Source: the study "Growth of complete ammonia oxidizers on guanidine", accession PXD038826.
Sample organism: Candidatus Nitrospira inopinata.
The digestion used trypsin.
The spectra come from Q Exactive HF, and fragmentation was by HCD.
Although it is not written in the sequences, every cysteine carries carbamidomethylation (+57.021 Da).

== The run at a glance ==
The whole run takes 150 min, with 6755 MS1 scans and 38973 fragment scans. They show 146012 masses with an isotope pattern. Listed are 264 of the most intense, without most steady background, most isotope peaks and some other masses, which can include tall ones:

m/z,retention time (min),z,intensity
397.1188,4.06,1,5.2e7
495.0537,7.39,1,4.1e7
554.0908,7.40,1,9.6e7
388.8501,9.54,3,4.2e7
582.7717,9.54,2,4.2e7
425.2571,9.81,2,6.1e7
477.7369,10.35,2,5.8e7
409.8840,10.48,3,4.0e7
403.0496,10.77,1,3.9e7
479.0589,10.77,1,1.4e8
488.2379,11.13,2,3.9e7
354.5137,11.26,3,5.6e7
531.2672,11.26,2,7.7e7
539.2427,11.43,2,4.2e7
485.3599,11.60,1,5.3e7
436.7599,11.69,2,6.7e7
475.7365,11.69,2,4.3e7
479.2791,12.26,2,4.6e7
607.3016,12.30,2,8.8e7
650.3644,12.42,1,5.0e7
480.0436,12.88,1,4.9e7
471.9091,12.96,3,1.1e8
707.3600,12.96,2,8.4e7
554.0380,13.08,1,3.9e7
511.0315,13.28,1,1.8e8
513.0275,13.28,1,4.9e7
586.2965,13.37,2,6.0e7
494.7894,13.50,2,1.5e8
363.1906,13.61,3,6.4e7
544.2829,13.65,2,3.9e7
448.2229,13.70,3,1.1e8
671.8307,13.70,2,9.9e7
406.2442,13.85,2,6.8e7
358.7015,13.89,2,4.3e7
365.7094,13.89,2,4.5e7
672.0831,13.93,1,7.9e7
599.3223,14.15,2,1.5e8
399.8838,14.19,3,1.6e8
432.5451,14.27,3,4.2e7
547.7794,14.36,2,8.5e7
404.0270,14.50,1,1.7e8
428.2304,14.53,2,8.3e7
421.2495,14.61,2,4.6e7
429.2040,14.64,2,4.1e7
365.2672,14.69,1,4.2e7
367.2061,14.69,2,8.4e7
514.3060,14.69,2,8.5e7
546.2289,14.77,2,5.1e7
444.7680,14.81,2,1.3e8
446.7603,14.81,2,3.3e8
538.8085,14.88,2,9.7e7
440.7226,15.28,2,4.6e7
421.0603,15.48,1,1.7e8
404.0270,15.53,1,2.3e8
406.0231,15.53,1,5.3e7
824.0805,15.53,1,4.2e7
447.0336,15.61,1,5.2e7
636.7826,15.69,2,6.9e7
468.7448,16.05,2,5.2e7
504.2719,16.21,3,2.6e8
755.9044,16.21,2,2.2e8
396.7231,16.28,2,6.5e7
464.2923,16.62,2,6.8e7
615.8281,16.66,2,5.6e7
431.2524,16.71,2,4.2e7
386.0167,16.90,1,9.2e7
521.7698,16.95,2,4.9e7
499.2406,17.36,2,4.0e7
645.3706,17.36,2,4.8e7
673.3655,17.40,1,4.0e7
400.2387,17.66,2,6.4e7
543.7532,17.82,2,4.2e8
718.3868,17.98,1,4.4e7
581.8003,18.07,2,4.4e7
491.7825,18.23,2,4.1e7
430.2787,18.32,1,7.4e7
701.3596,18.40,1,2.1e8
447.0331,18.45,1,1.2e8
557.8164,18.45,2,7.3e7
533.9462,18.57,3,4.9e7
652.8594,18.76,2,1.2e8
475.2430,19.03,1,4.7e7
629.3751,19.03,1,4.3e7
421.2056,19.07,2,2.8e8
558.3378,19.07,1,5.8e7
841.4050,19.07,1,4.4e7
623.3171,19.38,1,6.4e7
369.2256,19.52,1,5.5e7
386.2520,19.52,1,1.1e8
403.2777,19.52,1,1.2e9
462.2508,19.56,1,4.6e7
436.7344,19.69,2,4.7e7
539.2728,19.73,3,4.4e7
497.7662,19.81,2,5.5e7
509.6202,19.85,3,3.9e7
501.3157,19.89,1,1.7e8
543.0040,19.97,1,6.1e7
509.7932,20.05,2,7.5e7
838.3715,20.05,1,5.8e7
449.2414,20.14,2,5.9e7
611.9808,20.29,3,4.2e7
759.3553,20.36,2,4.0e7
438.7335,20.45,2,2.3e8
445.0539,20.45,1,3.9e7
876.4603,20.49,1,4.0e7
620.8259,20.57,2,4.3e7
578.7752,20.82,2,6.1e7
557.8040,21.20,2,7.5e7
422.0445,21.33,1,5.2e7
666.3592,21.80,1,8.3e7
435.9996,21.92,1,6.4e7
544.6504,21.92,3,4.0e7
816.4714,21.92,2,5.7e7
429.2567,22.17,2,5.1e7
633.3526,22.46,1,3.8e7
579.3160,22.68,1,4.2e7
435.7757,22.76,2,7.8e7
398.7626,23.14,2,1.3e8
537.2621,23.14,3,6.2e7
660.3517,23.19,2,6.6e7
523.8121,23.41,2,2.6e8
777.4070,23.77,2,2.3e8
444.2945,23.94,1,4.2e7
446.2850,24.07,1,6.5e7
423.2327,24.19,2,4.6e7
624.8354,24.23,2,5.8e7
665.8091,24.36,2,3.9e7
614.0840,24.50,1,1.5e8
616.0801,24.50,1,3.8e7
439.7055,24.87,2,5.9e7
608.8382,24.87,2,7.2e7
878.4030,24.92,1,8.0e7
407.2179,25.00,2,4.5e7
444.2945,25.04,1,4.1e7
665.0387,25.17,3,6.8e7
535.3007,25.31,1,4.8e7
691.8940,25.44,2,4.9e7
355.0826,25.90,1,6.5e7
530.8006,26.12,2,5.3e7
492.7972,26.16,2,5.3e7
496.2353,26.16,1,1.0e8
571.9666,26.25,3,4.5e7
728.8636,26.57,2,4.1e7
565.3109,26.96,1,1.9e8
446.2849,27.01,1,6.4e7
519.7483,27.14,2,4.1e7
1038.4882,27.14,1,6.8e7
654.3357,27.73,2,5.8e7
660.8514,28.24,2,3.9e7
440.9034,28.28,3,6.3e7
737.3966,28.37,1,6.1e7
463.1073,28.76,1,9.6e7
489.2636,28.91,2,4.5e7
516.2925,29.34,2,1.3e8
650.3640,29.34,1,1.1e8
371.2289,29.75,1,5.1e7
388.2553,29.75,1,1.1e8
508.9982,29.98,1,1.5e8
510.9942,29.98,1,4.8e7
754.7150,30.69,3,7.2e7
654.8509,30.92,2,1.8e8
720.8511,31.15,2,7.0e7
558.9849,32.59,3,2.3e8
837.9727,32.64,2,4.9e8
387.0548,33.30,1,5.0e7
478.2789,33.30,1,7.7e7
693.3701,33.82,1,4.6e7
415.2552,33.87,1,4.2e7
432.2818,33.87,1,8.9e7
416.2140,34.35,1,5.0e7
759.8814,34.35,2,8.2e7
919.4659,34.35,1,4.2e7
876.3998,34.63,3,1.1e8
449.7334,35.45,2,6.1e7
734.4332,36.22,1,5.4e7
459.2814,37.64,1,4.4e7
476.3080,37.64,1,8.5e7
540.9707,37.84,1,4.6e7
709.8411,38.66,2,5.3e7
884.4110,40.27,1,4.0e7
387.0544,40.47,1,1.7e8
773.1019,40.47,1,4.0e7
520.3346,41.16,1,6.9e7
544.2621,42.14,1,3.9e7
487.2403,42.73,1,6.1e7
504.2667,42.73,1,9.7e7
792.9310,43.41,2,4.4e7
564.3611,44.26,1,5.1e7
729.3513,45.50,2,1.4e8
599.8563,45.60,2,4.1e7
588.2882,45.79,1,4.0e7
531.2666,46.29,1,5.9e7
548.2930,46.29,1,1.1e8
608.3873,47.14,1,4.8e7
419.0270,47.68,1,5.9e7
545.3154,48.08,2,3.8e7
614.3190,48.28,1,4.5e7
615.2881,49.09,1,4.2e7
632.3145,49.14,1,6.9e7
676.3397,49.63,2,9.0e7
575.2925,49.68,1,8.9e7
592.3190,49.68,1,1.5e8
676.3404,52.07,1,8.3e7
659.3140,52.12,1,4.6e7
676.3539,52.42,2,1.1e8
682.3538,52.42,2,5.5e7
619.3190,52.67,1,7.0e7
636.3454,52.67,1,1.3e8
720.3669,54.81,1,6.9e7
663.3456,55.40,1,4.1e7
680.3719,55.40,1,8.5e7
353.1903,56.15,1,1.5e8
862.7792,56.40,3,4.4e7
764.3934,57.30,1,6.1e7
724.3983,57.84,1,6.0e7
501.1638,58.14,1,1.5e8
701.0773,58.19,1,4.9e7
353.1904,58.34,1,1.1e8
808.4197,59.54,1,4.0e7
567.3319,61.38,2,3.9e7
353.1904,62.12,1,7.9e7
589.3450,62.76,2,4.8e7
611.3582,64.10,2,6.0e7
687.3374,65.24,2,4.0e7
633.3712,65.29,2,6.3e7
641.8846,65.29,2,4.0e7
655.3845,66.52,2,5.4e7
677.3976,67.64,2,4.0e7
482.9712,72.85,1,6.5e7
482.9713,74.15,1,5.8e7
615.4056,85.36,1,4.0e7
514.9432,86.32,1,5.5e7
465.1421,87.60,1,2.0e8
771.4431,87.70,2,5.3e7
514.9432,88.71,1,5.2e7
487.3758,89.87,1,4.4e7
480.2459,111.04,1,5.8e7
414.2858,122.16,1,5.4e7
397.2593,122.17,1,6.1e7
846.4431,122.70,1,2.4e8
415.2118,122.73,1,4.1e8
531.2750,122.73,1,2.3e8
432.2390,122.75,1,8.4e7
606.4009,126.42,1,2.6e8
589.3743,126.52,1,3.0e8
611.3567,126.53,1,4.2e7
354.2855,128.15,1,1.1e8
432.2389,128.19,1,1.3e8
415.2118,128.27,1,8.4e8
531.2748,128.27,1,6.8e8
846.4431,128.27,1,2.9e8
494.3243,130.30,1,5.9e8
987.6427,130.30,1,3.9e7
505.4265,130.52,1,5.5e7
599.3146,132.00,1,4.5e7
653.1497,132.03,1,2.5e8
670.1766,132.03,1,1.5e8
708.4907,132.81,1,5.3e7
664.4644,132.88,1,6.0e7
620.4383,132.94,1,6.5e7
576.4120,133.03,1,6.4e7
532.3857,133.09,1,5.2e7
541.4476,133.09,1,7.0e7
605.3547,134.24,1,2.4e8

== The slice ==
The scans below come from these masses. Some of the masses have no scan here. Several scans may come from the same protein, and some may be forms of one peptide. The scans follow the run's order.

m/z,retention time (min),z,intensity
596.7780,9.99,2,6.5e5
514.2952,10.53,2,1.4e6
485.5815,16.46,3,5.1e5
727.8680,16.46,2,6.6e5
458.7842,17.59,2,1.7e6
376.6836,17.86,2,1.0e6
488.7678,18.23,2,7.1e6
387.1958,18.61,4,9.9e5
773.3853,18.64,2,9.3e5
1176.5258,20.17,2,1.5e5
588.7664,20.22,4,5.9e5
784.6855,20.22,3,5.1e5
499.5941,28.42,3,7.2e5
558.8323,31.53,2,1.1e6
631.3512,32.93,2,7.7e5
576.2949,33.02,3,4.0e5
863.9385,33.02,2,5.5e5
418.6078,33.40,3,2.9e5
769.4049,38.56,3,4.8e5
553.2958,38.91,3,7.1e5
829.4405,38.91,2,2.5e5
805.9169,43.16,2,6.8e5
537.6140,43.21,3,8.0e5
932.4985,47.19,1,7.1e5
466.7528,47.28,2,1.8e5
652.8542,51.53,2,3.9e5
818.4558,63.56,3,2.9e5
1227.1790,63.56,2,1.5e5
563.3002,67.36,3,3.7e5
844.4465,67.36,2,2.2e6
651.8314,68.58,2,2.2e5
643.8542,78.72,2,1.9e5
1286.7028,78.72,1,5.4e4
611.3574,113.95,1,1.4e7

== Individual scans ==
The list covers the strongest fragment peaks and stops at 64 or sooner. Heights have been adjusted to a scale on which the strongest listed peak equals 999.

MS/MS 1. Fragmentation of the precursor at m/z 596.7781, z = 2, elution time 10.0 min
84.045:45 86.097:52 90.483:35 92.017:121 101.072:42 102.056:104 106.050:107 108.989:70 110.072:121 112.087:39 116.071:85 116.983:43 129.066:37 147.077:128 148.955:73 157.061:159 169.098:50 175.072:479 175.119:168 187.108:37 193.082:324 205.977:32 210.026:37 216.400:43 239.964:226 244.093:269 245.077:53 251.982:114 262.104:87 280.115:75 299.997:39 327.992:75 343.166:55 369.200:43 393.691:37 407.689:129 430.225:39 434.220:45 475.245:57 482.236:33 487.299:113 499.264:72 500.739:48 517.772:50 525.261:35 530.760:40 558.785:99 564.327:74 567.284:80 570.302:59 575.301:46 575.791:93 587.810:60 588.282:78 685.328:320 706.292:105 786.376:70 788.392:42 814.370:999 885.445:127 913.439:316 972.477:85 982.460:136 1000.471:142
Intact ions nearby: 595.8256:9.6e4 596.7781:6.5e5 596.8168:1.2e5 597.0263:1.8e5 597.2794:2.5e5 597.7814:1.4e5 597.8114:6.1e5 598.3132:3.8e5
Matches: {"AARAEADEVSSS": "98%"}
From: Transcription termination/antitermination protein NusA (nusA, A0A0S4KVX4, Candidatus Nitrospira)
Fragment assignments: 84.045 -> imm E-H2O; 102.056 -> imm E; 106.050 -> y1+; 112.087 -> imm R-NH3; 169.098 -> int VS-H2O; 175.072 -> y2-H2O+; 187.108 -> int VS; 193.082 -> y2+; 245.077 -> int DE; 262.104 -> y3-H2O+; 280.115 -> y3+; 343.166 -> b7++; 407.689 -> b8++; 482.236 -> b5-NH3+; 499.264 -> b5+; 500.739 -> b10++; 570.302 -> b6+; 685.328 -> b7+; 786.376 -> a8+; 814.370 -> b8+; 885.445 -> a9+; 913.439 -> b9+; 972.477 -> a10+; 982.460 -> b10-H2O+; 1000.471 -> b10+

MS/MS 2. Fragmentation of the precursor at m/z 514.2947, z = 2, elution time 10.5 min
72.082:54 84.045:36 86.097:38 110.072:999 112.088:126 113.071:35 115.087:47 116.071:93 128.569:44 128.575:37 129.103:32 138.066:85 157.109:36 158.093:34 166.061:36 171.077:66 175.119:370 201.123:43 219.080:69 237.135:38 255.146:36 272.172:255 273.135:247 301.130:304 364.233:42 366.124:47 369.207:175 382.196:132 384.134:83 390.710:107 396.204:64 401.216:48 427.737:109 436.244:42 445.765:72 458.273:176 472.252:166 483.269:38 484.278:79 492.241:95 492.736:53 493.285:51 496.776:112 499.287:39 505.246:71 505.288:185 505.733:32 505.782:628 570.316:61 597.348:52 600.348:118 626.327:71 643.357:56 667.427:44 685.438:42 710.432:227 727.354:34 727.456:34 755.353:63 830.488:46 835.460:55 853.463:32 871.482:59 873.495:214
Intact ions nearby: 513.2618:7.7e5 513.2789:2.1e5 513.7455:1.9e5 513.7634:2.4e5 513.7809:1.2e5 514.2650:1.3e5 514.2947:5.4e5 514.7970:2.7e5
Matches: {"HYLRPVSR": "65%"}
From: 3-dehydroquinate synthase (aroB, A0A0S4KQN2, Candidatus Nitrospira), if the peptide is right
Fragment assignments: 72.082 -> imm V; 86.097 -> imm L/I; 110.072 -> imm H; 112.088 -> imm R-NH3; 157.109 -> y1-H2O+; 158.093 -> y1-NH3+; 175.119 -> y1+; 273.135 -> a2+; 301.130 -> b2+; 364.233 -> y6++; 396.204 -> b3-H2O+; 445.765 -> y7++; 458.273 -> y4+; 505.288 -> parent-H2O++; 505.782 -> parent-NH3++; 570.316 -> b4+; 597.348 -> y5-NH3+; 710.432 -> y6-NH3+; 727.456 -> y6+; 835.460 -> b7-H2O+; 853.463 -> b7+; 873.495 -> y7-NH3+

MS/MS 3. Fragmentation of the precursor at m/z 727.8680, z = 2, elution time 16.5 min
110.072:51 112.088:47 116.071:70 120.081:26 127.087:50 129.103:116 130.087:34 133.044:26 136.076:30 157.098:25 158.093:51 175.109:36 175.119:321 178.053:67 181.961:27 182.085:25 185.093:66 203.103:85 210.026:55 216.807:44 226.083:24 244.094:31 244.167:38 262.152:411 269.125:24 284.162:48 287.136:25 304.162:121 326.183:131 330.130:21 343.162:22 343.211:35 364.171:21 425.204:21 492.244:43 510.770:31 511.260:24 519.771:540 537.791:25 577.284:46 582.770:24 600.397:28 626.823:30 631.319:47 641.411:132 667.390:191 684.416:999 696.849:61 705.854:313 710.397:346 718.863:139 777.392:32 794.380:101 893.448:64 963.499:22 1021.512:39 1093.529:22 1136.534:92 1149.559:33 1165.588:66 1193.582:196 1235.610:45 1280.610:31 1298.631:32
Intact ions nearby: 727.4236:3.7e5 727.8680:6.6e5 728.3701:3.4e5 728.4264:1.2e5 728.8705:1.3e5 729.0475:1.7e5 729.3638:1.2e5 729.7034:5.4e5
Matches: {"TTVDQVYRTESR": "99%"}
From: RNA polymerase subunit sigma-24 (NITINOP_1532, A0A0S4KVU3, Candidatus Nitrospira)
Fragment assignments: 112.088 -> imm R-NH3; 136.076 -> imm Y; 158.093 -> y1-NH3+; 175.109 -> a2+; 175.119 -> y1+; 185.093 -> b2-H2O+; 203.103 -> b2+; 244.094 -> int DQ; 262.152 -> y2+; 284.162 -> b3-H2O+; 343.162 -> int VDQ; 492.244 -> y4+; 510.770 -> y8-H2O++; 511.260 -> y8-NH3++; 519.771 -> y8++; 577.284 -> y9++; 626.823 -> y10++; 631.319 -> y5-NH3+; 718.863 -> parent-H2O++; 794.380 -> y6-NH3+; 893.448 -> y7-NH3+; 963.499 -> b8+; 1021.512 -> y8-NH3+; 1136.534 -> y9-NH3+; 1165.588 -> a10+; 1193.582 -> b10+; 1235.610 -> y10-NH3+; 1280.610 -> b11+

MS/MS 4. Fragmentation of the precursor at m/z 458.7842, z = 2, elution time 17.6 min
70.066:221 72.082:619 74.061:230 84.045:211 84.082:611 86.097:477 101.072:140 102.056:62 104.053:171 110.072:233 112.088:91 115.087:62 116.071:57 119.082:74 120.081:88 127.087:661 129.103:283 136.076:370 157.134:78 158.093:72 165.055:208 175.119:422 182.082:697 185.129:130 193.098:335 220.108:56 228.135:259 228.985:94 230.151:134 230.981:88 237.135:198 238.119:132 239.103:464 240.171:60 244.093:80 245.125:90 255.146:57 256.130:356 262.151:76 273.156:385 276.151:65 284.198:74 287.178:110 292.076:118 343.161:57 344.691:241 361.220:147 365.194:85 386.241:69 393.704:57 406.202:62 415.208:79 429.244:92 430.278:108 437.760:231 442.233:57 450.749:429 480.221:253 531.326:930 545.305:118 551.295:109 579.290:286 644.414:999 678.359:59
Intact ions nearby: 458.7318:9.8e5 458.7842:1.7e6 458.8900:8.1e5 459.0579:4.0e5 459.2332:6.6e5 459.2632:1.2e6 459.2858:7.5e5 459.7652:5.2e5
Matches: {"TK(carb)IAVVSR": "75%", "(carb)-TKIAVVSR": "15%"}
The site of the modification is ambiguous.
From: Transcription termination/antitermination protein NusA (nusA, A0A0S4KVX4, Candidatus Nitrospira)
Fragment assignments (first sequence): 72.082 -> imm V; 74.061 -> a1+; 86.097 -> imm L/I; 112.088 -> imm R-NH3; 158.093 -> y1-NH3+; 175.119 -> y1+; 245.125 -> y2-NH3+; 255.146 -> b2-H2O+; 256.130 -> b2-NH3+; 262.151 -> y2+; 273.156 -> b2+; 284.198 -> int IAV; 361.220 -> y3+; 386.241 -> b3+; 531.326 -> y5+; 644.414 -> y6+

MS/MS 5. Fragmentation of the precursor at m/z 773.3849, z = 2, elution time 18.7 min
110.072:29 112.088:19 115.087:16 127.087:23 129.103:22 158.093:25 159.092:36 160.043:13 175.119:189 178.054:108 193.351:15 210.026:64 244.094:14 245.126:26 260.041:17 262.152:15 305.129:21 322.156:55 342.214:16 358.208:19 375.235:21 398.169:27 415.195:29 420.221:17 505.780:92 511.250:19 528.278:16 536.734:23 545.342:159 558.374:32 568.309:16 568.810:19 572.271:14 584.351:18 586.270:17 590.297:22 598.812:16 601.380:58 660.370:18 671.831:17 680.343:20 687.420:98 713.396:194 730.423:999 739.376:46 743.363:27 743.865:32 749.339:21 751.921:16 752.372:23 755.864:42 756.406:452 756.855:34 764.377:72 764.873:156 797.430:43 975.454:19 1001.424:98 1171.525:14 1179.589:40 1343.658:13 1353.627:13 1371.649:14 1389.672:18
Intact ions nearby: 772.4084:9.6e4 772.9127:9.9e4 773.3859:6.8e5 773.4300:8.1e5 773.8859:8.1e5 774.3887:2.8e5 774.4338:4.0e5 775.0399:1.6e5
Matches: {"WYGEGRHDAVLSR": "99%"}
From: 3-dehydroquinate synthase (aroB, A0A0S4KQN2, Candidatus Nitrospira)
Fragment assignments: 110.072 -> imm H; 112.088 -> imm R-NH3; 158.093 -> y1-NH3+; 159.092 -> imm W; 175.119 -> y1+; 244.094 -> int GEG; 245.126 -> y2-NH3+; 262.152 -> y2+; 322.156 -> a2+; 358.208 -> y3-NH3+; 375.235 -> y3+; 505.780 -> y9++; 536.734 -> b9++; 545.342 -> y5+; 586.270 -> b10++; 590.297 -> y11-NH3++; 598.812 -> y11++; 660.370 -> y6+; 671.831 -> y12-NH3++; 680.343 -> y12++; 749.339 -> b6+; 764.377 -> parent-H2O++; 764.873 -> parent-NH3++; 797.430 -> y7+; 1001.424 -> b8+; 1171.525 -> b10+; 1179.589 -> y11-NH3+; 1343.658 -> a12+; 1353.627 -> b12-H2O+; 1371.649 -> b12+

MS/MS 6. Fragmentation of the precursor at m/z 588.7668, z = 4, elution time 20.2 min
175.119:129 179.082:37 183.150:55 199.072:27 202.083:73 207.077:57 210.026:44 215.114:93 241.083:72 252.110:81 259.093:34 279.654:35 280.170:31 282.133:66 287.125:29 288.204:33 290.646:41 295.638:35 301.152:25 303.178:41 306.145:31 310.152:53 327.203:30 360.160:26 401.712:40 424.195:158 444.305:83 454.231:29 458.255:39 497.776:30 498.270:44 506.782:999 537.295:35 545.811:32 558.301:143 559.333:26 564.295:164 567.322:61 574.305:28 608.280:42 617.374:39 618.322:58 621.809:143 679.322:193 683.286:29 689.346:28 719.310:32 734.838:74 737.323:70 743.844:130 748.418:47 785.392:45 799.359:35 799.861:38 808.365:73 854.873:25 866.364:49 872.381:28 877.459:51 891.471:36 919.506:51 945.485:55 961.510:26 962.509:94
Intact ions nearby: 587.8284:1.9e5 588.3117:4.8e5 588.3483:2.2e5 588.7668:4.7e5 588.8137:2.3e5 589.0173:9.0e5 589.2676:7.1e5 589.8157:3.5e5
Matches: {"ATHNPSEEEDDDPIQDDRLR": "99%"}
From: RNA polymerase subunit sigma-24 (NITINOP_1532, A0A0S4KVU3, Candidatus Nitrospira)
Fragment assignments: 175.119 -> y1+; 241.083 -> int EE-H2O; 252.110 -> int HN; 259.093 -> int EE; 280.170 -> y4++; 288.204 -> y2+; 295.638 -> b6-H2O++; 310.152 -> b3+; 360.160 -> b7-H2O++; 401.712 -> y6++; 424.195 -> b4+; 444.305 -> y3+; 454.231 -> int DPIQ; 458.255 -> y7++; 497.776 -> y8-H2O++; 498.270 -> y8-NH3++; 506.782 -> y8++; 559.333 -> y4+; 564.295 -> y9++; 608.280 -> b6+; 621.809 -> y10++; 679.322 -> y11++; 719.310 -> b7-H2O+; 734.838 -> y12-H2O++; 737.323 -> b7+; 743.844 -> y12++; 785.392 -> y6-NH3+; 799.359 -> y13-H2O++; 799.861 -> y13-H2O++ M+1; 808.365 -> y13++; 866.364 -> b8+

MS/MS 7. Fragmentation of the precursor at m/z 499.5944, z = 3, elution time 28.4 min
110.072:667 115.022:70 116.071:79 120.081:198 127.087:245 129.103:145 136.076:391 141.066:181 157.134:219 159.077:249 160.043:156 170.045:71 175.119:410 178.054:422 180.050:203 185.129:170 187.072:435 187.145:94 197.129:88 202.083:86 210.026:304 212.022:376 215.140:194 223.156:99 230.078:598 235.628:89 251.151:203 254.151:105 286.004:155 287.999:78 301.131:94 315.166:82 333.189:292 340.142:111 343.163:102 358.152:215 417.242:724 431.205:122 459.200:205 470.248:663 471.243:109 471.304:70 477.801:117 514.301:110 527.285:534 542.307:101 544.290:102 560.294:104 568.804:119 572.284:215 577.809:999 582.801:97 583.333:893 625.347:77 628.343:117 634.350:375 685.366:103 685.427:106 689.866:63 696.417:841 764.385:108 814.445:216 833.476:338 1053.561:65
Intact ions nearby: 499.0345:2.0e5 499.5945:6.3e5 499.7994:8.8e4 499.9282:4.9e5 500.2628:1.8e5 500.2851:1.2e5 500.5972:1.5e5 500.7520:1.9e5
Matches: {"(carb)-GELTGYHLIHSAR": "80%"}
From: RNA polymerase subunit sigma-24 (NITINOP_1532, A0A0S4KVU3, Candidatus Nitrospira), if the peptide is right
Fragment assignments: 110.072 -> imm H; 136.076 -> imm Y; 141.066 -> int TG-H2O; 159.077 -> int TG; 175.119 -> y1+; 187.145 -> int LT-CO; 197.129 -> int LT-H2O; 202.083 -> a2+; 215.140 -> int LT; 223.156 -> int HL-CO; 230.078 -> b2+; 235.628 -> y4++; 251.151 -> int HL; 301.131 -> int YH; 315.166 -> a3+; 333.189 -> y3+; 343.163 -> b3+; 358.152 -> int GYH; 417.242 -> y7++; 459.200 -> int TGYH; 470.248 -> y4+; 527.285 -> y9++; 568.804 -> y10-H2O++; 577.809 -> y10++; 582.801 -> b10++; 583.333 -> y5+; 625.347 -> y11-H2O++; 634.350 -> y11++; 689.866 -> y12-H2O++; 696.417 -> y6+; 833.476 -> y7+; 1053.561 -> y9+

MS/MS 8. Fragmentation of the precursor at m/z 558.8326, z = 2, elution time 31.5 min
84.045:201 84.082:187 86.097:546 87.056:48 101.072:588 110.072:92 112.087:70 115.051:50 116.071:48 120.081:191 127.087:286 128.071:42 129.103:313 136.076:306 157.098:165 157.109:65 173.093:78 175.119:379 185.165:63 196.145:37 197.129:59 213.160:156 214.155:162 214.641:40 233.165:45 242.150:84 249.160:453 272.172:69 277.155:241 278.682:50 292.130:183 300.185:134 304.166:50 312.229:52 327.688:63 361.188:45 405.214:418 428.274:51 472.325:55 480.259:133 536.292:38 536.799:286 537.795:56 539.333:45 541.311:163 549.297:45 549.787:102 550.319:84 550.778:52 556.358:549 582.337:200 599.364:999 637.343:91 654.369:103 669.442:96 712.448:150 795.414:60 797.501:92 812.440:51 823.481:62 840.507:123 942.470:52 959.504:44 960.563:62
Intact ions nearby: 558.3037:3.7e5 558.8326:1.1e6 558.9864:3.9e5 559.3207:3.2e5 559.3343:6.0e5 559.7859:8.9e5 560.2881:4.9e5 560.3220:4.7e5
Matches: {"LYQIPGVK(carb)R": "85%"}
From: HMA domain-containing protein (NITINOP_2170, A0A0S4KX94, Candidatus Nitrospira)
Fragment assignments: 84.045 -> imm Q-NH3; 86.097 -> imm L/I; 101.072 -> imm Q; 112.087 -> imm R-NH3; 129.103 -> int GV-CO; 136.076 -> imm Y; 157.098 -> int GV; 157.109 -> y1-H2O+; 175.119 -> y1+; 214.155 -> int QI-CO; 242.150 -> int QI; 249.160 -> a2+; 277.155 -> b2+; 292.130 -> int YQ; 300.185 -> y5++; 405.214 -> b3+; 550.319 -> parent-NH3++; 582.337 -> y5-NH3+; 599.364 -> y5+; 712.448 -> y6+; 823.481 -> y7-NH3+; 840.507 -> y7+

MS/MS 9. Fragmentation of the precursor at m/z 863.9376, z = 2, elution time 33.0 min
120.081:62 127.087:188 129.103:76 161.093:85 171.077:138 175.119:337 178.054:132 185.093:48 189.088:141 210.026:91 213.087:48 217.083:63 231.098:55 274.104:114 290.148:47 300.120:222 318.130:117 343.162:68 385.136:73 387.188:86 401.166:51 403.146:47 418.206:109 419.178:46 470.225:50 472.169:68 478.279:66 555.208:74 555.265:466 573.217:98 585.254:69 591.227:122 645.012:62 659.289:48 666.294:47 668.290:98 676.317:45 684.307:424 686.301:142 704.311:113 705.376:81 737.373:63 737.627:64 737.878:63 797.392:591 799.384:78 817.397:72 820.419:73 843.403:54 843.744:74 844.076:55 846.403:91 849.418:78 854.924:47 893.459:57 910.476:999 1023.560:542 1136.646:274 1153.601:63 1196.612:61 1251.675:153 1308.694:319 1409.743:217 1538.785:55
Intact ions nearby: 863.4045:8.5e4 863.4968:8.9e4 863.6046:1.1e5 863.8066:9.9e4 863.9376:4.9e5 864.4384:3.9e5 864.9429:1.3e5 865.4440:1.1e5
Matches: {"TSETGDLILLEHQDR": "99%"}
From: RNA polymerase subunit sigma-24 (NITINOP_1532, A0A0S4KVU3, Candidatus Nitrospira)
Fragment assignments: 161.093 -> a2+; 171.077 -> b2-H2O+; 175.119 -> y1+; 189.088 -> b2+; 213.087 -> int ET-H2O; 217.083 -> int SE; 231.098 -> int ET; 274.104 -> int TGD; 290.148 -> y2+; 300.120 -> b3-H2O+; 318.130 -> b3+; 387.188 -> int TGDL; 401.166 -> b4-H2O+; 403.146 -> int ETGD; 418.206 -> y3+; 419.178 -> b4+; 555.265 -> y4+; 573.217 -> b6-H2O+; 591.227 -> b6+; 666.294 -> y5-H2O+; 676.317 -> a7+; 684.307 -> y5+; 686.301 -> b7-H2O+; 704.311 -> b7+; 705.376 -> y12++; 797.392 -> y6+; 799.384 -> b8-H2O+; 817.397 -> b8+; 854.924 -> parent-H2O++; 910.476 -> y7+; 1023.560 -> y8+; 1136.646 -> y9+; 1251.675 -> y10+; 1308.694 -> y11+; 1409.743 -> y12+; 1538.785 -> y13+

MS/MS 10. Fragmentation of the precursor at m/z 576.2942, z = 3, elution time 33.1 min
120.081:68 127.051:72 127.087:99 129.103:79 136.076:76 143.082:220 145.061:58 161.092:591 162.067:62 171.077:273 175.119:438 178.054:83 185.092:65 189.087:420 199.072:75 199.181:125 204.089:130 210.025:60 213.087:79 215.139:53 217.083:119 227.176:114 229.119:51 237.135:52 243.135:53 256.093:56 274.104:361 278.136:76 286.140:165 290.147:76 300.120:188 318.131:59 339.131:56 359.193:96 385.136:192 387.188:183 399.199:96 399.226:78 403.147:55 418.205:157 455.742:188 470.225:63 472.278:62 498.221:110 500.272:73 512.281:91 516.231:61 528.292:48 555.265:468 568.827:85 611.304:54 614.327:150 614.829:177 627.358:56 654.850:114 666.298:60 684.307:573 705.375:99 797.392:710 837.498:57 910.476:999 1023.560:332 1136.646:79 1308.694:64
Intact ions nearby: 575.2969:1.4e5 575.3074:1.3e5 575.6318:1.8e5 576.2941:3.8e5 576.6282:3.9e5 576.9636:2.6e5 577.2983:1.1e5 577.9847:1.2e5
The same neutral mass as scan 9, in a different charge state and at about the same time. The peaks in common include that scan's y4+, y5+, y6+, y7+, y8+, y9+, y11+ and y12++.
Matches: {"TSETGDLILLEHQDR": "99%"}
From: RNA polymerase subunit sigma-24 (NITINOP_1532, A0A0S4KVU3, Candidatus Nitrospira)
Fragment assignments: 161.092 -> a2+; 171.077 -> b2-H2O+; 175.119 -> y1+; 189.087 -> b2+; 199.072 -> int SE-H2O; 199.181 -> int LI-CO; 215.139 -> int LE-CO; 217.083 -> int SE; 227.176 -> int LI; 229.119 -> int DL; 243.135 -> int LE; 256.093 -> int TGD-H2O; 274.104 -> int TGD; 278.136 -> y4++; 286.140 -> int GDL; 290.147 -> y2+; 300.120 -> b3-H2O+; 318.131 -> b3+; 387.188 -> int TGDL; 399.199 -> y6++; 399.226 -> int GDLI; 403.147 -> int ETGD; 418.205 -> y3+; 455.742 -> y7++; 512.281 -> y8++; 555.265 -> y4+; 568.827 -> y9++; 654.850 -> y11++; 666.298 -> y5-H2O+; 684.307 -> y5+; 705.375 -> y12++; 797.392 -> y6+; 910.476 -> y7+; 1023.560 -> y8+; 1136.646 -> y9+; 1308.694 -> y11+

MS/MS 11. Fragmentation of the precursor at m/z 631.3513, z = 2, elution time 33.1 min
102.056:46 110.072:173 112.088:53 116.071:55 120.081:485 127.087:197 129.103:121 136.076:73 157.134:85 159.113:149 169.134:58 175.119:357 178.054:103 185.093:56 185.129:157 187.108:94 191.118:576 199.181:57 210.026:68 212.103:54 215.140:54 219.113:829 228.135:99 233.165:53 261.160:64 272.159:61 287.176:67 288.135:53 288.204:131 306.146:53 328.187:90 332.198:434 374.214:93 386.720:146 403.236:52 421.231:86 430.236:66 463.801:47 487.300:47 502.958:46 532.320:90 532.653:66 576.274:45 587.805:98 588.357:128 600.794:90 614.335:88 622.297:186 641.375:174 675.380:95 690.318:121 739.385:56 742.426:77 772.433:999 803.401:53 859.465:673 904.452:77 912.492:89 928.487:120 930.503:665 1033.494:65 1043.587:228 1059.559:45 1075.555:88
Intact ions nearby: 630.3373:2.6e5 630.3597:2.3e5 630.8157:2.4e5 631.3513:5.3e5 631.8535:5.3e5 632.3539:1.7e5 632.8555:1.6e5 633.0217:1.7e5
Matches: {"AFLASPSTLAQR": "99%"}
From: RNA polymerase subunit sigma-24 (NITINOP_1532, A0A0S4KVU3, Candidatus Nitrospira)
Fragment assignments: 112.088 -> imm R-NH3; 120.081 -> imm F; 157.134 -> int LA-CO; 175.119 -> y1+; 185.093 -> int SP; 185.129 -> int LA; 191.118 -> a2+; 215.140 -> int TL; 219.113 -> b2+; 233.165 -> int FL-CO; 261.160 -> int FL; 272.159 -> int LAS; 332.198 -> b3+; 374.214 -> y3+; 386.720 -> y7++; 403.236 -> b4+; 421.231 -> y8-H2O++; 430.236 -> y8++; 487.300 -> y4+; 675.380 -> y6+; 772.433 -> y7+; 859.465 -> y8+; 912.492 -> y9-H2O+; 930.503 -> y9+; 1043.587 -> y10+

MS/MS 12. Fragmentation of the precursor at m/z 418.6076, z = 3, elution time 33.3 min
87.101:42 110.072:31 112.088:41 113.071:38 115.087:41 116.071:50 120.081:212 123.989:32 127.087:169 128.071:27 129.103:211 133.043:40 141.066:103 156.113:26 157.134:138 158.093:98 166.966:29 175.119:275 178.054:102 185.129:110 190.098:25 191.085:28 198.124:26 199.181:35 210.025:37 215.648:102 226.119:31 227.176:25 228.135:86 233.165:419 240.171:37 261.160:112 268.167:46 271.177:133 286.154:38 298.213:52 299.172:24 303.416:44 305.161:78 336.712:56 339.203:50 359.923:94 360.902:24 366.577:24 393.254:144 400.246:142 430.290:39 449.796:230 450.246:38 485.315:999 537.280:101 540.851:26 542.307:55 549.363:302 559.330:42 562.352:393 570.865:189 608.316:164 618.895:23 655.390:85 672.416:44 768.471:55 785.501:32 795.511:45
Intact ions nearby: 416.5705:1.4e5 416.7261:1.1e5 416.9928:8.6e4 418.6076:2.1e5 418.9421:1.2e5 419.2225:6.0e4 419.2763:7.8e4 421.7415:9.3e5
Matches: {"IK(carb)ALLLEVRR": "60%", "(carb)-IKALLLEVRR": "30%"}
The site of the modification is ambiguous.
From: Transcription termination/antitermination protein NusA (nusA, A0A0S4KVX4, Candidatus Nitrospira)
Fragment assignments (first sequence): 112.088 -> imm R-NH3; 157.134 -> int AL-CO; 158.093 -> y1-NH3+; 175.119 -> y1+; 185.129 -> int AL; 199.181 -> int LL-CO; 215.648 -> y3++; 227.176 -> int LL; 268.167 -> b2-NH3+; 298.213 -> int ALL; 336.712 -> y5++; 339.203 -> b3-NH3+; 393.254 -> y6++; 430.290 -> y3+; 449.796 -> y7++; 485.315 -> y8++; 542.307 -> y4-NH3+; 559.330 -> y4+; 562.352 -> y9-NH3++; 570.865 -> y9++; 655.390 -> y5-NH3+; 672.416 -> y5+; 768.471 -> y6-NH3+; 785.501 -> y6+

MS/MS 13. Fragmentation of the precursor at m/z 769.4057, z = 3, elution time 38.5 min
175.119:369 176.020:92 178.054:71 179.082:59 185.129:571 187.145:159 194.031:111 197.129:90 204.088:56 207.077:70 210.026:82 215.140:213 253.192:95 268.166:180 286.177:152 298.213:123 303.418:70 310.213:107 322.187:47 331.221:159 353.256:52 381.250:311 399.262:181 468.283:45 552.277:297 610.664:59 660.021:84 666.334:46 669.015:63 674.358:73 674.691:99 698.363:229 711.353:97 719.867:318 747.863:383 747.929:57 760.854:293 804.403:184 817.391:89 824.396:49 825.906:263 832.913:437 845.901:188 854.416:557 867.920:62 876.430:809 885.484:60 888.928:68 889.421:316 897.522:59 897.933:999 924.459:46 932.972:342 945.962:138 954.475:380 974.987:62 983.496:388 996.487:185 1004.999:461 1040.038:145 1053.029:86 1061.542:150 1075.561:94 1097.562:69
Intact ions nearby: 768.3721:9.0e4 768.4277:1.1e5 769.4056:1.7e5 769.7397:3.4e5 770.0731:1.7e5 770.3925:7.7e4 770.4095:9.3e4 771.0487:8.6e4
Matches: no confident match

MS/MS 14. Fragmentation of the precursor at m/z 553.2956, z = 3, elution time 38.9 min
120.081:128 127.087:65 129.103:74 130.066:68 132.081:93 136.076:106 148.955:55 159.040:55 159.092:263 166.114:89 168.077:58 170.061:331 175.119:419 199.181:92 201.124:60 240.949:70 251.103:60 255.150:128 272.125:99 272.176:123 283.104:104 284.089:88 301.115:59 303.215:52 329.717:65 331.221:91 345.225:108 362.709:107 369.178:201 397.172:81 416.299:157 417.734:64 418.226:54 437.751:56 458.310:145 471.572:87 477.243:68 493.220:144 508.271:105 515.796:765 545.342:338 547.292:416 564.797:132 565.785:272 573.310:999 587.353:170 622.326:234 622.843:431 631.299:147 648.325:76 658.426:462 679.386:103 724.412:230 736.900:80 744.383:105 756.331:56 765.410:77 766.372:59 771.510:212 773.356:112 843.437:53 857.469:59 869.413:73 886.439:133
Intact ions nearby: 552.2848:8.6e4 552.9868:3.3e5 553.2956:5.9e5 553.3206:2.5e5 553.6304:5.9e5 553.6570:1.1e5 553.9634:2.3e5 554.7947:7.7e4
Matches: {"QGDLVN(deam)GVILGMERR": "99%"}
From: Transcription termination/antitermination protein NusA (nusA, A0A0S4KVX4, Candidatus Nitrospira)
Fragment assignments: 166.114 -> y2++; 168.077 -> b2-H2O+; 175.119 -> y1+; 272.125 -> int VN(deam)G; 283.104 -> b3-H2O+; 284.089 -> b3-NH3+; 301.115 -> b3+; 331.221 -> y2+; 397.172 -> b4-NH3+; 437.751 -> y7++; 515.796 -> y9++; 547.292 -> parent-H2O+++; 564.797 -> y10-NH3++; 573.310 -> y10++; 622.843 -> y11++; 631.299 -> y5-NH3+; 648.325 -> y5+; 679.386 -> y12++; 736.900 -> y13++; 744.383 -> y6-NH3+; 765.410 -> y14++; 766.372 -> b8-H2O+; 857.469 -> y7-NH3+

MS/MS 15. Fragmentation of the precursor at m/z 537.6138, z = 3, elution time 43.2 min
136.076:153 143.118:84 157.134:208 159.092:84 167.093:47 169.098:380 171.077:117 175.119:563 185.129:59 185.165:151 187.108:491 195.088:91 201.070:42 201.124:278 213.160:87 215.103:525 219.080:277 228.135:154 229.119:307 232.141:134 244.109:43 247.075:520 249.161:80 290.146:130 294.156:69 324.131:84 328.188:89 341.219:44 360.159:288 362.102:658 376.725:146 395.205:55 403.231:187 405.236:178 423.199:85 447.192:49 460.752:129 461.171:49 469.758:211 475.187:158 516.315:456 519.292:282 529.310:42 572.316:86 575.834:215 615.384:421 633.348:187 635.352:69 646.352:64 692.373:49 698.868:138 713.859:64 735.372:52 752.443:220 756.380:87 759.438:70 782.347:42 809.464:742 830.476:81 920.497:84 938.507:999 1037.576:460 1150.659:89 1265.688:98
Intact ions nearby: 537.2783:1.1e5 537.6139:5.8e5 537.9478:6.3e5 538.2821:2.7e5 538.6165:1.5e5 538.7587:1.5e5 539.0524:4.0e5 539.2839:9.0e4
Matches: {"VDMDLVEGHVLIDR": "99%"}
From: HMA domain-containing protein (NITINOP_2170, A0A0S4KX94, Candidatus Nitrospira)
Fragment assignments: 167.093 -> int GH-CO; 175.119 -> y1+; 185.165 -> int LV-CO; 187.108 -> a2+; 195.088 -> int GH; 201.124 -> int DL-CO; 213.160 -> int LV; 215.103 -> b2+; 219.080 -> int DM-CO; 229.119 -> int DL; 247.075 -> int DM; 290.146 -> y2+; 294.156 -> int GHV; 324.131 -> int EGH; 328.188 -> int DLV; 360.159 -> int MDL; 362.102 -> int DMD; 376.725 -> y6++; 403.231 -> y3+; 405.236 -> y7++; 423.199 -> int VEGH; 460.752 -> y8-H2O++; 461.171 -> b4+; 469.758 -> y8++; 475.187 -> int DMDL; 516.315 -> y4+; 519.292 -> y9++; 575.834 -> y10++; 615.384 -> y5+; 633.348 -> y11++; 698.868 -> y12++; 752.443 -> y6+; 756.380 -> y13++; 809.464 -> y7+; 920.497 -> y8-H2O+; 938.507 -> y8+; 1037.576 -> y9+; 1150.659 -> y10+; 1265.688 -> y11+

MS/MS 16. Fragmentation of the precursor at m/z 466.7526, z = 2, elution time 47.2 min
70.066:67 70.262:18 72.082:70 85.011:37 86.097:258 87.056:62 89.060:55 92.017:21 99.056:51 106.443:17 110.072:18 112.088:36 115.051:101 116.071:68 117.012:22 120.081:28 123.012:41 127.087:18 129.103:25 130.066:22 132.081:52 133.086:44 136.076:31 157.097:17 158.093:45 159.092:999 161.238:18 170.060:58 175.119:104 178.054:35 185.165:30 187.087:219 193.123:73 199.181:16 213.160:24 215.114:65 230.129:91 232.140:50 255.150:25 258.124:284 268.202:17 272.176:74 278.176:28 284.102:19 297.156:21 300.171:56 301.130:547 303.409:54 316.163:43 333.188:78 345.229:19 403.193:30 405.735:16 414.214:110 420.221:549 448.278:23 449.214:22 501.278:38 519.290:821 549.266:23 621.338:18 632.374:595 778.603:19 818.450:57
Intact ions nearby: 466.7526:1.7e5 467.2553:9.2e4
Matches: {"(carb)-AWLVSTGR": "85%"}
From: RNA polymerase subunit sigma-24 (NITINOP_1532, A0A0S4KVU3, Candidatus Nitrospira)
Fragment assignments: 72.082 -> imm V; 86.097 -> imm L/I; 87.056 -> a1+; 112.088 -> imm R-NH3; 115.051 -> b1+; 158.093 -> y1-NH3+; 159.092 -> imm W; 175.119 -> y1+; 185.165 -> int LV-CO; 213.160 -> int LV; 215.114 -> y2-NH3+; 232.140 -> y2+; 272.176 -> int WL-CO; 300.171 -> int WL; 301.130 -> b2+; 316.163 -> y3-NH3+; 333.188 -> y3+; 403.193 -> y4-NH3+; 414.214 -> b3+; 420.221 -> y4+; 501.278 -> y5-H2O+; 519.290 -> y5+; 632.374 -> y6+; 818.450 -> y7+

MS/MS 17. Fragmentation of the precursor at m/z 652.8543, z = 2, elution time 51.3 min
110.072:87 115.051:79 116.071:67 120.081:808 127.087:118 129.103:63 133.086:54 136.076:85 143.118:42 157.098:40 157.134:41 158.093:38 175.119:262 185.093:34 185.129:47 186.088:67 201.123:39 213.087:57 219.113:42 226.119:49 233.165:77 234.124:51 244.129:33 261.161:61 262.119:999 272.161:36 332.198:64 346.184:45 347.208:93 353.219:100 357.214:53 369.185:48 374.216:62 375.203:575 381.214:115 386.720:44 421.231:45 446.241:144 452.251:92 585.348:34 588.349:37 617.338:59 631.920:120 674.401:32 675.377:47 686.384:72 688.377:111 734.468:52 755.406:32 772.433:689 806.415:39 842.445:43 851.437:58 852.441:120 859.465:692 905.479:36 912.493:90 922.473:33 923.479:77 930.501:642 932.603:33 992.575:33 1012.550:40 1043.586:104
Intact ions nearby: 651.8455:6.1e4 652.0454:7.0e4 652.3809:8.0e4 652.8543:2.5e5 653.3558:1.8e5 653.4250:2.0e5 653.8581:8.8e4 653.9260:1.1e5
Compared with scan 11, this peptide measures about 43.01 Da heavier. Recurring here: that scan's y1+, y3+, y6+, y7+, y7++, y8+, y9+ and y10+. Moved by the same mass: scan 11's b2+ to 262.119, b3+ to 375.203, b4+ to 446.241.
Matches: {"(carb)-AFLASPSTLAQR": "85%"}
From: RNA polymerase subunit sigma-24 (NITINOP_1532, A0A0S4KVU3, Candidatus Nitrospira)
Fragment assignments: 115.051 -> b1+; 120.081 -> imm F; 157.098 -> int SP-CO; 157.134 -> int LA-CO; 158.093 -> y1-NH3+; 175.119 -> y1+; 185.093 -> int SP; 185.129 -> int LA; 233.165 -> int FL-CO; 234.124 -> a2+; 261.161 -> int FL; 262.119 -> b2+; 272.161 -> int LAS; 332.198 -> int FLA; 347.208 -> a3+; 374.216 -> y3+; 375.203 -> b3+; 386.720 -> y7++; 421.231 -> y8-H2O++; 446.241 -> b4+; 588.349 -> y5+; 675.377 -> y6+; 755.406 -> y7-NH3+; 772.433 -> y7+; 842.445 -> y8-NH3+; 859.465 -> y8+; 912.493 -> y9-H2O+; 930.501 -> y9+; 1043.586 -> y10+

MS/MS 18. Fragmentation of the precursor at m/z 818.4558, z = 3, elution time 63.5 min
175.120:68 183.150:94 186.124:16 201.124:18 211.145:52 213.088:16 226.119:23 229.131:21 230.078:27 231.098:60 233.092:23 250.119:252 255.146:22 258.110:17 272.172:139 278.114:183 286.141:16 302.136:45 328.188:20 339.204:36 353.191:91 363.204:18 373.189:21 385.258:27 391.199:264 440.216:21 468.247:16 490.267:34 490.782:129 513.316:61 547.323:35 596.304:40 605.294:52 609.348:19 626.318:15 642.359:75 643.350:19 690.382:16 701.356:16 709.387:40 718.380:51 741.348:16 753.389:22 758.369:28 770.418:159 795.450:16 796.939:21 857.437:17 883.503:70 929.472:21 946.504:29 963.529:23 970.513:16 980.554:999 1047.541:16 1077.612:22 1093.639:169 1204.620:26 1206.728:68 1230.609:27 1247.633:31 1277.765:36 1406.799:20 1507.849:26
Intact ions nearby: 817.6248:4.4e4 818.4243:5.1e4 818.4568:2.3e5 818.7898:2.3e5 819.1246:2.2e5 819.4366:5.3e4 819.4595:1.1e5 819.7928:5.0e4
Matches: {"NYIVDIGK(carb)TEAILPIQEQIPR": "90%"}
From: Transcription termination/antitermination protein NusA (nusA, A0A0S4KVX4, Candidatus Nitrospira)
Fragment assignments: 175.120 -> y1+; 183.150 -> int LP-CO; 211.145 -> int LP; 213.088 -> int TE-H2O; 229.131 -> int GK(carb); 231.098 -> int TE; 250.119 -> a2+; 255.146 -> y2-NH3+; 258.110 -> int QE; 272.172 -> y2+; 278.114 -> b2+; 286.141 -> int DIG; 302.136 -> int TEA; 328.188 -> int IVD; 339.204 -> int PIQ; 363.204 -> a3+; 373.189 -> b3-H2O+; 385.258 -> y3+; 391.199 -> b3+; 468.247 -> int PIQE; 490.267 -> b4+; 490.782 -> y8++; 513.316 -> y4+; 547.323 -> y9++; 596.304 -> int PIQEQ; 605.294 -> b5+; 642.359 -> y5+; 690.382 -> a6+; 701.356 -> b6-NH3+; 709.387 -> int PIQEQI; 718.380 -> b6+; 753.389 -> y6-NH3+; 758.369 -> b7-NH3+; 770.418 -> y6+; 883.503 -> y7+; 929.472 -> b8-NH3+; 946.504 -> b8+; 963.529 -> y8-NH3+; 980.554 -> y8+; 1047.541 -> b9+; 1093.639 -> y9+; 1206.728 -> y10+; 1230.609 -> b11-NH3+; 1247.633 -> b11+; 1277.765 -> y11+; 1406.799 -> y12+; 1507.849 -> y13+

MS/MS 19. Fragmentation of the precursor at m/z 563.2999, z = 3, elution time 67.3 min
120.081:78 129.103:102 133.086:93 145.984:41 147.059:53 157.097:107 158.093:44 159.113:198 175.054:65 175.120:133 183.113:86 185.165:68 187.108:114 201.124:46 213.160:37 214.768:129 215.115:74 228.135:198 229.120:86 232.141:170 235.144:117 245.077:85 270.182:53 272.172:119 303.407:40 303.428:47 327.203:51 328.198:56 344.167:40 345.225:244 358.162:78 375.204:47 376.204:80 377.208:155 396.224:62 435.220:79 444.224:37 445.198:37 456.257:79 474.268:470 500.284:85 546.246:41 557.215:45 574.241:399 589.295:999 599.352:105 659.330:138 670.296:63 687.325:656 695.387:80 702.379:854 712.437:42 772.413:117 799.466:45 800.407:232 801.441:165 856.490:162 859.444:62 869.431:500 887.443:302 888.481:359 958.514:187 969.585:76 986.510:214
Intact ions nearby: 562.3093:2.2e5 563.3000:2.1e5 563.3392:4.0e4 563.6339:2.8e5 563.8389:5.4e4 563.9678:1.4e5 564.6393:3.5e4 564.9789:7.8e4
Matches: {"(carb)-MNRELISVIDEIGR": "90%"}
From: Transcription termination/antitermination protein NusA (nusA, A0A0S4KVX4, Candidatus Nitrospira)
Fragment assignments: 147.059 -> a1+; 158.093 -> y1-NH3+; 159.113 -> int SV-CO; 175.054 -> b1+; 175.120 -> y1+; 183.113 -> int IS-H2O; 185.165 -> int VI-CO; 187.108 -> int SV; 201.124 -> int IS; 213.160 -> int VI; 215.115 -> y2-NH3+; 229.120 -> int ID; 232.141 -> y2+; 245.077 -> int DE; 328.198 -> y3-NH3+; 344.167 -> b5++; 345.225 -> y3+; 358.162 -> int IDE; 435.220 -> b7-H2O++; 444.224 -> b7++; 445.198 -> b3+; 456.257 -> y4-H2O+; 474.268 -> y4+; 546.246 -> a4+; 557.215 -> b4-NH3+; 574.241 -> b4+; 589.295 -> y5+; 659.330 -> a5+; 670.296 -> b5-NH3+; 687.325 -> b5+; 702.379 -> y6+; 772.413 -> a6+; 800.407 -> b6+; 801.441 -> y7+; 859.444 -> a7+; 869.431 -> b7-H2O+; 887.443 -> b7+; 888.481 -> y8+; 958.514 -> a8+; 986.510 -> b8+

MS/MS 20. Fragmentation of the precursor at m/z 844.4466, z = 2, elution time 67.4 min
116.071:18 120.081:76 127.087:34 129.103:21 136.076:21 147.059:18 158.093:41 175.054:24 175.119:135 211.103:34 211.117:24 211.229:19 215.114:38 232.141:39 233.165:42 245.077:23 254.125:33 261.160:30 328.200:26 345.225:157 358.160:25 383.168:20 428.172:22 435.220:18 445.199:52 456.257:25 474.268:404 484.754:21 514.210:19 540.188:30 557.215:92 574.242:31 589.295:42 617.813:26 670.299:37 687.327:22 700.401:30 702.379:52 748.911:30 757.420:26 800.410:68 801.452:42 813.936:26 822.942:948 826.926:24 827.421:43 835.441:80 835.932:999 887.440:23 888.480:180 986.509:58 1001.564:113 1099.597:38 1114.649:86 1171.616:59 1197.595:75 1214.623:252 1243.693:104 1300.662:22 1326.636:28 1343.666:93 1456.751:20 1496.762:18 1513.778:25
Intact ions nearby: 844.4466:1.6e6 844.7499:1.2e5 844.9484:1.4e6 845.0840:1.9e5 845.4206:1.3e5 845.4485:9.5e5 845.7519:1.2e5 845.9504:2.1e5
Same neutral mass as scan 19, in a different charge state and at about the same time. The peaks in common include scan 19's y1+, y2+, y3+, y4+, y5+, y6+, y7+ and y8+.
Matches: {"(carb)-MNRELISVIDEIGR": "90%"}
From: Transcription termination/antitermination protein NusA (nusA, A0A0S4KVX4, Candidatus Nitrospira)
Fragment assignments: 147.059 -> a1+; 158.093 -> y1-NH3+; 175.054 -> b1+; 175.119 -> y1+; 215.114 -> y2-NH3+; 232.141 -> y2+; 245.077 -> int DE; 328.200 -> y3-NH3+; 345.225 -> y3+; 358.160 -> int IDE; 428.172 -> b3-NH3+; 435.220 -> b7-H2O++; 445.199 -> b3+; 456.257 -> y4-H2O+; 474.268 -> y4+; 484.754 -> b8-H2O++; 557.215 -> b4-NH3+; 574.242 -> b4+; 589.295 -> y5+; 670.299 -> b5-NH3+; 687.327 -> b5+; 700.401 -> y12++; 702.379 -> y6+; 748.911 -> y13-NH3++; 757.420 -> y13++; 800.410 -> b6+; 801.452 -> y7+; 835.441 -> parent-H2O++; 835.932 -> parent-NH3++; 887.440 -> b7+; 888.480 -> y8+; 986.509 -> b8+; 1001.564 -> y9+; 1099.597 -> b9+; 1114.649 -> y10+; 1197.595 -> b10-NH3+; 1214.623 -> b10+; 1243.693 -> y11+; 1326.636 -> b11-NH3+; 1343.666 -> b11+; 1456.751 -> b12+; 1513.778 -> b13+

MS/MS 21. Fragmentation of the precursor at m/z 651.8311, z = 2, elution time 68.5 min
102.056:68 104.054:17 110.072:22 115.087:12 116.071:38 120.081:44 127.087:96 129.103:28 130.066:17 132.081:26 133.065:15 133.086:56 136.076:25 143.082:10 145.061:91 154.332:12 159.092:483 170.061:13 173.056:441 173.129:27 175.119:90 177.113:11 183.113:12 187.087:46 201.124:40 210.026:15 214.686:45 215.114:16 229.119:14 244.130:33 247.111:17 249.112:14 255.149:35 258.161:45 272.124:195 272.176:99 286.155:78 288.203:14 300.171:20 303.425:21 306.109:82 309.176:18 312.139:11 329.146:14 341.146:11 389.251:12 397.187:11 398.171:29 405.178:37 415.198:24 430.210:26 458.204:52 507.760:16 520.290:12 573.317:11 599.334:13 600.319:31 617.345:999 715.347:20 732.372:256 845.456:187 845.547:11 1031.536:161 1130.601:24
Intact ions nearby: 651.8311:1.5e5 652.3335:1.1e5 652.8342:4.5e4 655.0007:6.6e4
Matches: {"(carb)-EVWIDPMTLR": "90%"}
From: 3-dehydroquinate synthase (aroB, A0A0S4KQN2, Candidatus Nitrospira)
Fragment assignments: 102.056 -> imm E; 104.054 -> imm M; 145.061 -> a1+; 159.092 -> imm W; 173.056 -> b1+; 175.119 -> y1+; 201.124 -> int ID-CO; 229.119 -> int ID; 244.130 -> a2+; 258.161 -> int VW-CO; 272.124 -> b2+; 286.155 -> int VW; 288.203 -> y2+; 300.171 -> y5-H2O++; 309.176 -> y5++; 389.251 -> y3+; 415.198 -> int WID; 430.210 -> a3+; 458.204 -> b3+; 507.760 -> y8-NH3++; 520.290 -> y4+; 599.334 -> y5-H2O+; 600.319 -> y5-NH3+; 617.345 -> y5+; 715.347 -> y6-NH3+; 732.372 -> y6+; 845.456 -> y7+; 1031.536 -> y8+; 1130.601 -> y9+

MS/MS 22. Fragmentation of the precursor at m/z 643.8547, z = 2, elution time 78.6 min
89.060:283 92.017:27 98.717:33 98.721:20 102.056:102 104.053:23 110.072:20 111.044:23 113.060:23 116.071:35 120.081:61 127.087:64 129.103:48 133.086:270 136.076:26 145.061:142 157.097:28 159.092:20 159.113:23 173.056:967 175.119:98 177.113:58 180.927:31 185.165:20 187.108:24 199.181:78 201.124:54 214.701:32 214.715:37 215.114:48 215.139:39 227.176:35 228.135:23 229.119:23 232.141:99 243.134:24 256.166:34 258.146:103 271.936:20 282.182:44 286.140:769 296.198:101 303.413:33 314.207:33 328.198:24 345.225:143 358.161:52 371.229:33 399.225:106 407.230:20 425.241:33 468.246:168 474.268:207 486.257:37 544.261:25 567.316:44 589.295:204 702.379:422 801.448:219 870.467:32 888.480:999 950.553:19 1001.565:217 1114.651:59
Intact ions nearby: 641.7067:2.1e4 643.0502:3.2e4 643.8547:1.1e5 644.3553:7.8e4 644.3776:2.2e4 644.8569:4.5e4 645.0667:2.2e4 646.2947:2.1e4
Relative to scan 19, the neutral mass is about 401.18 Da lighter. Recurring here: scan 19's y1+, y2+, y3+, y4+, y5+, y6+, y7+ and y8+. Moved by the same mass: scan 19's b4+ to 173.056 (b1+ here), b5+ to 286.140 (b2+ here), b6+ to 399.225 (b3+ here), b7+ to 486.257 (b4+ here).
Matches: {"(carb)-ELISVIDEIGR": "90%"}
From: Transcription termination/antitermination protein NusA (nusA, A0A0S4KVX4, Candidatus Nitrospira)
Fragment assignments: 102.056 -> imm E; 145.061 -> a1+; 159.113 -> int SV-CO; 173.056 -> b1+; 175.119 -> y1+; 187.108 -> int SV; 199.181 -> int LI-CO; 201.124 -> int IS; 215.114 -> y2-NH3+; 215.139 -> int EI-CO; 227.176 -> int LI; 229.119 -> int ID; 232.141 -> y2+; 243.134 -> int EI; 258.146 -> a2+; 286.140 -> b2+; 296.198 -> int LIS-H2O; 314.207 -> int LIS; 328.198 -> y3-NH3+; 345.225 -> y3+; 358.161 -> int IDE; 371.229 -> a3+; 399.225 -> b3+; 468.246 -> b4-H2O+; 474.268 -> y4+; 486.257 -> b4+; 567.316 -> b5-H2O+; 589.295 -> y5+; 702.379 -> y6+; 801.448 -> y7+; 870.467 -> y8-H2O+; 888.480 -> y8+; 1001.565 -> y9+; 1114.651 -> y10+

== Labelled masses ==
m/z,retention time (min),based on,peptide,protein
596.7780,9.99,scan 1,AARAEADEVSSS,nusA
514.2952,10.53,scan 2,HYLRPVSR (uncertain),"aroB, if the peptide is right"
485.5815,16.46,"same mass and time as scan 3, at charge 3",TTVDQVYRTESR,RNA polymerase subunit sigma-24 (A0A0S4KVU3)
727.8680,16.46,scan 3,TTVDQVYRTESR,RNA polymerase subunit sigma-24 (A0A0S4KVU3)
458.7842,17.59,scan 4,TK(carb)IAVVSR (site uncertain),nusA
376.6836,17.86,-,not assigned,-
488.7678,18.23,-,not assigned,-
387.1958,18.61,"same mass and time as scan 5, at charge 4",WYGEGRHDAVLSR,aroB
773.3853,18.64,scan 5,WYGEGRHDAVLSR,aroB
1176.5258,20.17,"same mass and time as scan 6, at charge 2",ATHNPSEEEDDDPIQDDRLR,RNA polymerase subunit sigma-24 (A0A0S4KVU3)
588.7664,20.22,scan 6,ATHNPSEEEDDDPIQDDRLR,RNA polymerase subunit sigma-24 (A0A0S4KVU3)
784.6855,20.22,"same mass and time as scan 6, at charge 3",ATHNPSEEEDDDPIQDDRLR,RNA polymerase subunit sigma-24 (A0A0S4KVU3)
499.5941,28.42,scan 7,(carb)-GELTGYHLIHSAR (uncertain),"RNA polymerase subunit sigma-24 (A0A0S4KVU3), if the peptide is right"
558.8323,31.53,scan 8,LYQIPGVK(carb)R,HMA domain-containing protein (A0A0S4KX94)
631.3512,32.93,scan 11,AFLASPSTLAQR,RNA polymerase subunit sigma-24 (A0A0S4KVU3)
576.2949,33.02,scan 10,TSETGDLILLEHQDR,RNA polymerase subunit sigma-24 (A0A0S4KVU3)
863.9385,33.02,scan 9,TSETGDLILLEHQDR,RNA polymerase subunit sigma-24 (A0A0S4KVU3)
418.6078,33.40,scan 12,IK(carb)ALLLEVRR (site uncertain),nusA
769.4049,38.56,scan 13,not assigned,-
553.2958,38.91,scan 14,QGDLVN(deam)GVILGMERR,nusA
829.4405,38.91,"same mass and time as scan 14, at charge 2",QGDLVN(deam)GVILGMERR,nusA
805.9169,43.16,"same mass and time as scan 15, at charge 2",VDMDLVEGHVLIDR,HMA domain-containing protein (A0A0S4KX94)
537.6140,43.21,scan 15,VDMDLVEGHVLIDR,HMA domain-containing protein (A0A0S4KX94)
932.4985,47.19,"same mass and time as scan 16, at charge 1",(carb)-AWLVSTGR,RNA polymerase subunit sigma-24 (A0A0S4KVU3)
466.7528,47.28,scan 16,(carb)-AWLVSTGR,RNA polymerase subunit sigma-24 (A0A0S4KVU3)
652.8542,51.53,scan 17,(carb)-AFLASPSTLAQR,RNA polymerase subunit sigma-24 (A0A0S4KVU3)
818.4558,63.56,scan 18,NYIVDIGK(carb)TEAILPIQEQIPR,nusA
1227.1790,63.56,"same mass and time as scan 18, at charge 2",NYIVDIGK(carb)TEAILPIQEQIPR,nusA
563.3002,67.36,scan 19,(carb)-MNRELISVIDEIGR,nusA
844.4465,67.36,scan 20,(carb)-MNRELISVIDEIGR,nusA
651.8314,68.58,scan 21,(carb)-EVWIDPMTLR,aroB
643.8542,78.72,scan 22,(carb)-ELISVIDEIGR,nusA
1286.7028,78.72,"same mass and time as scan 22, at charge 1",(carb)-ELISVIDEIGR,nusA
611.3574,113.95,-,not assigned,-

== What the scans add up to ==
- Scans 1, 4, 12, 14, 18, 19, 20 and 22: 7 peptides of Transcription termination/antitermination protein NusA (nusA, A0A0S4KVX4, Candidatus Nitrospira). These scans cover residues 1-14, 134-169, 178-187, 233-240 and 374-385 of its 385 residues.
- Scans 3, 6, 9, 10, 11, 16 and 17: 5 peptides of RNA polymerase subunit sigma-24 (NITINOP_1532, A0A0S4KVU3, Candidatus Nitrospira). These scans cover residues 10-21, 63-70, 97-116, 150-161 and 254-268 of its 416 residues. Scan 7 may belong here too.
- Scans 5 and 21: 2 peptides of 3-dehydroquinate synthase (aroB, A0A0S4KQN2, Candidatus Nitrospira). These scans cover residues 166-175 and 357-369 of its 384 residues. Scan 2 may belong here too.
- Scans 8 and 15: 2 peptides of HMA domain-containing protein (NITINOP_2170, A0A0S4KX94, Candidatus Nitrospira). These scans cover residues 52-74 of its 118 residues.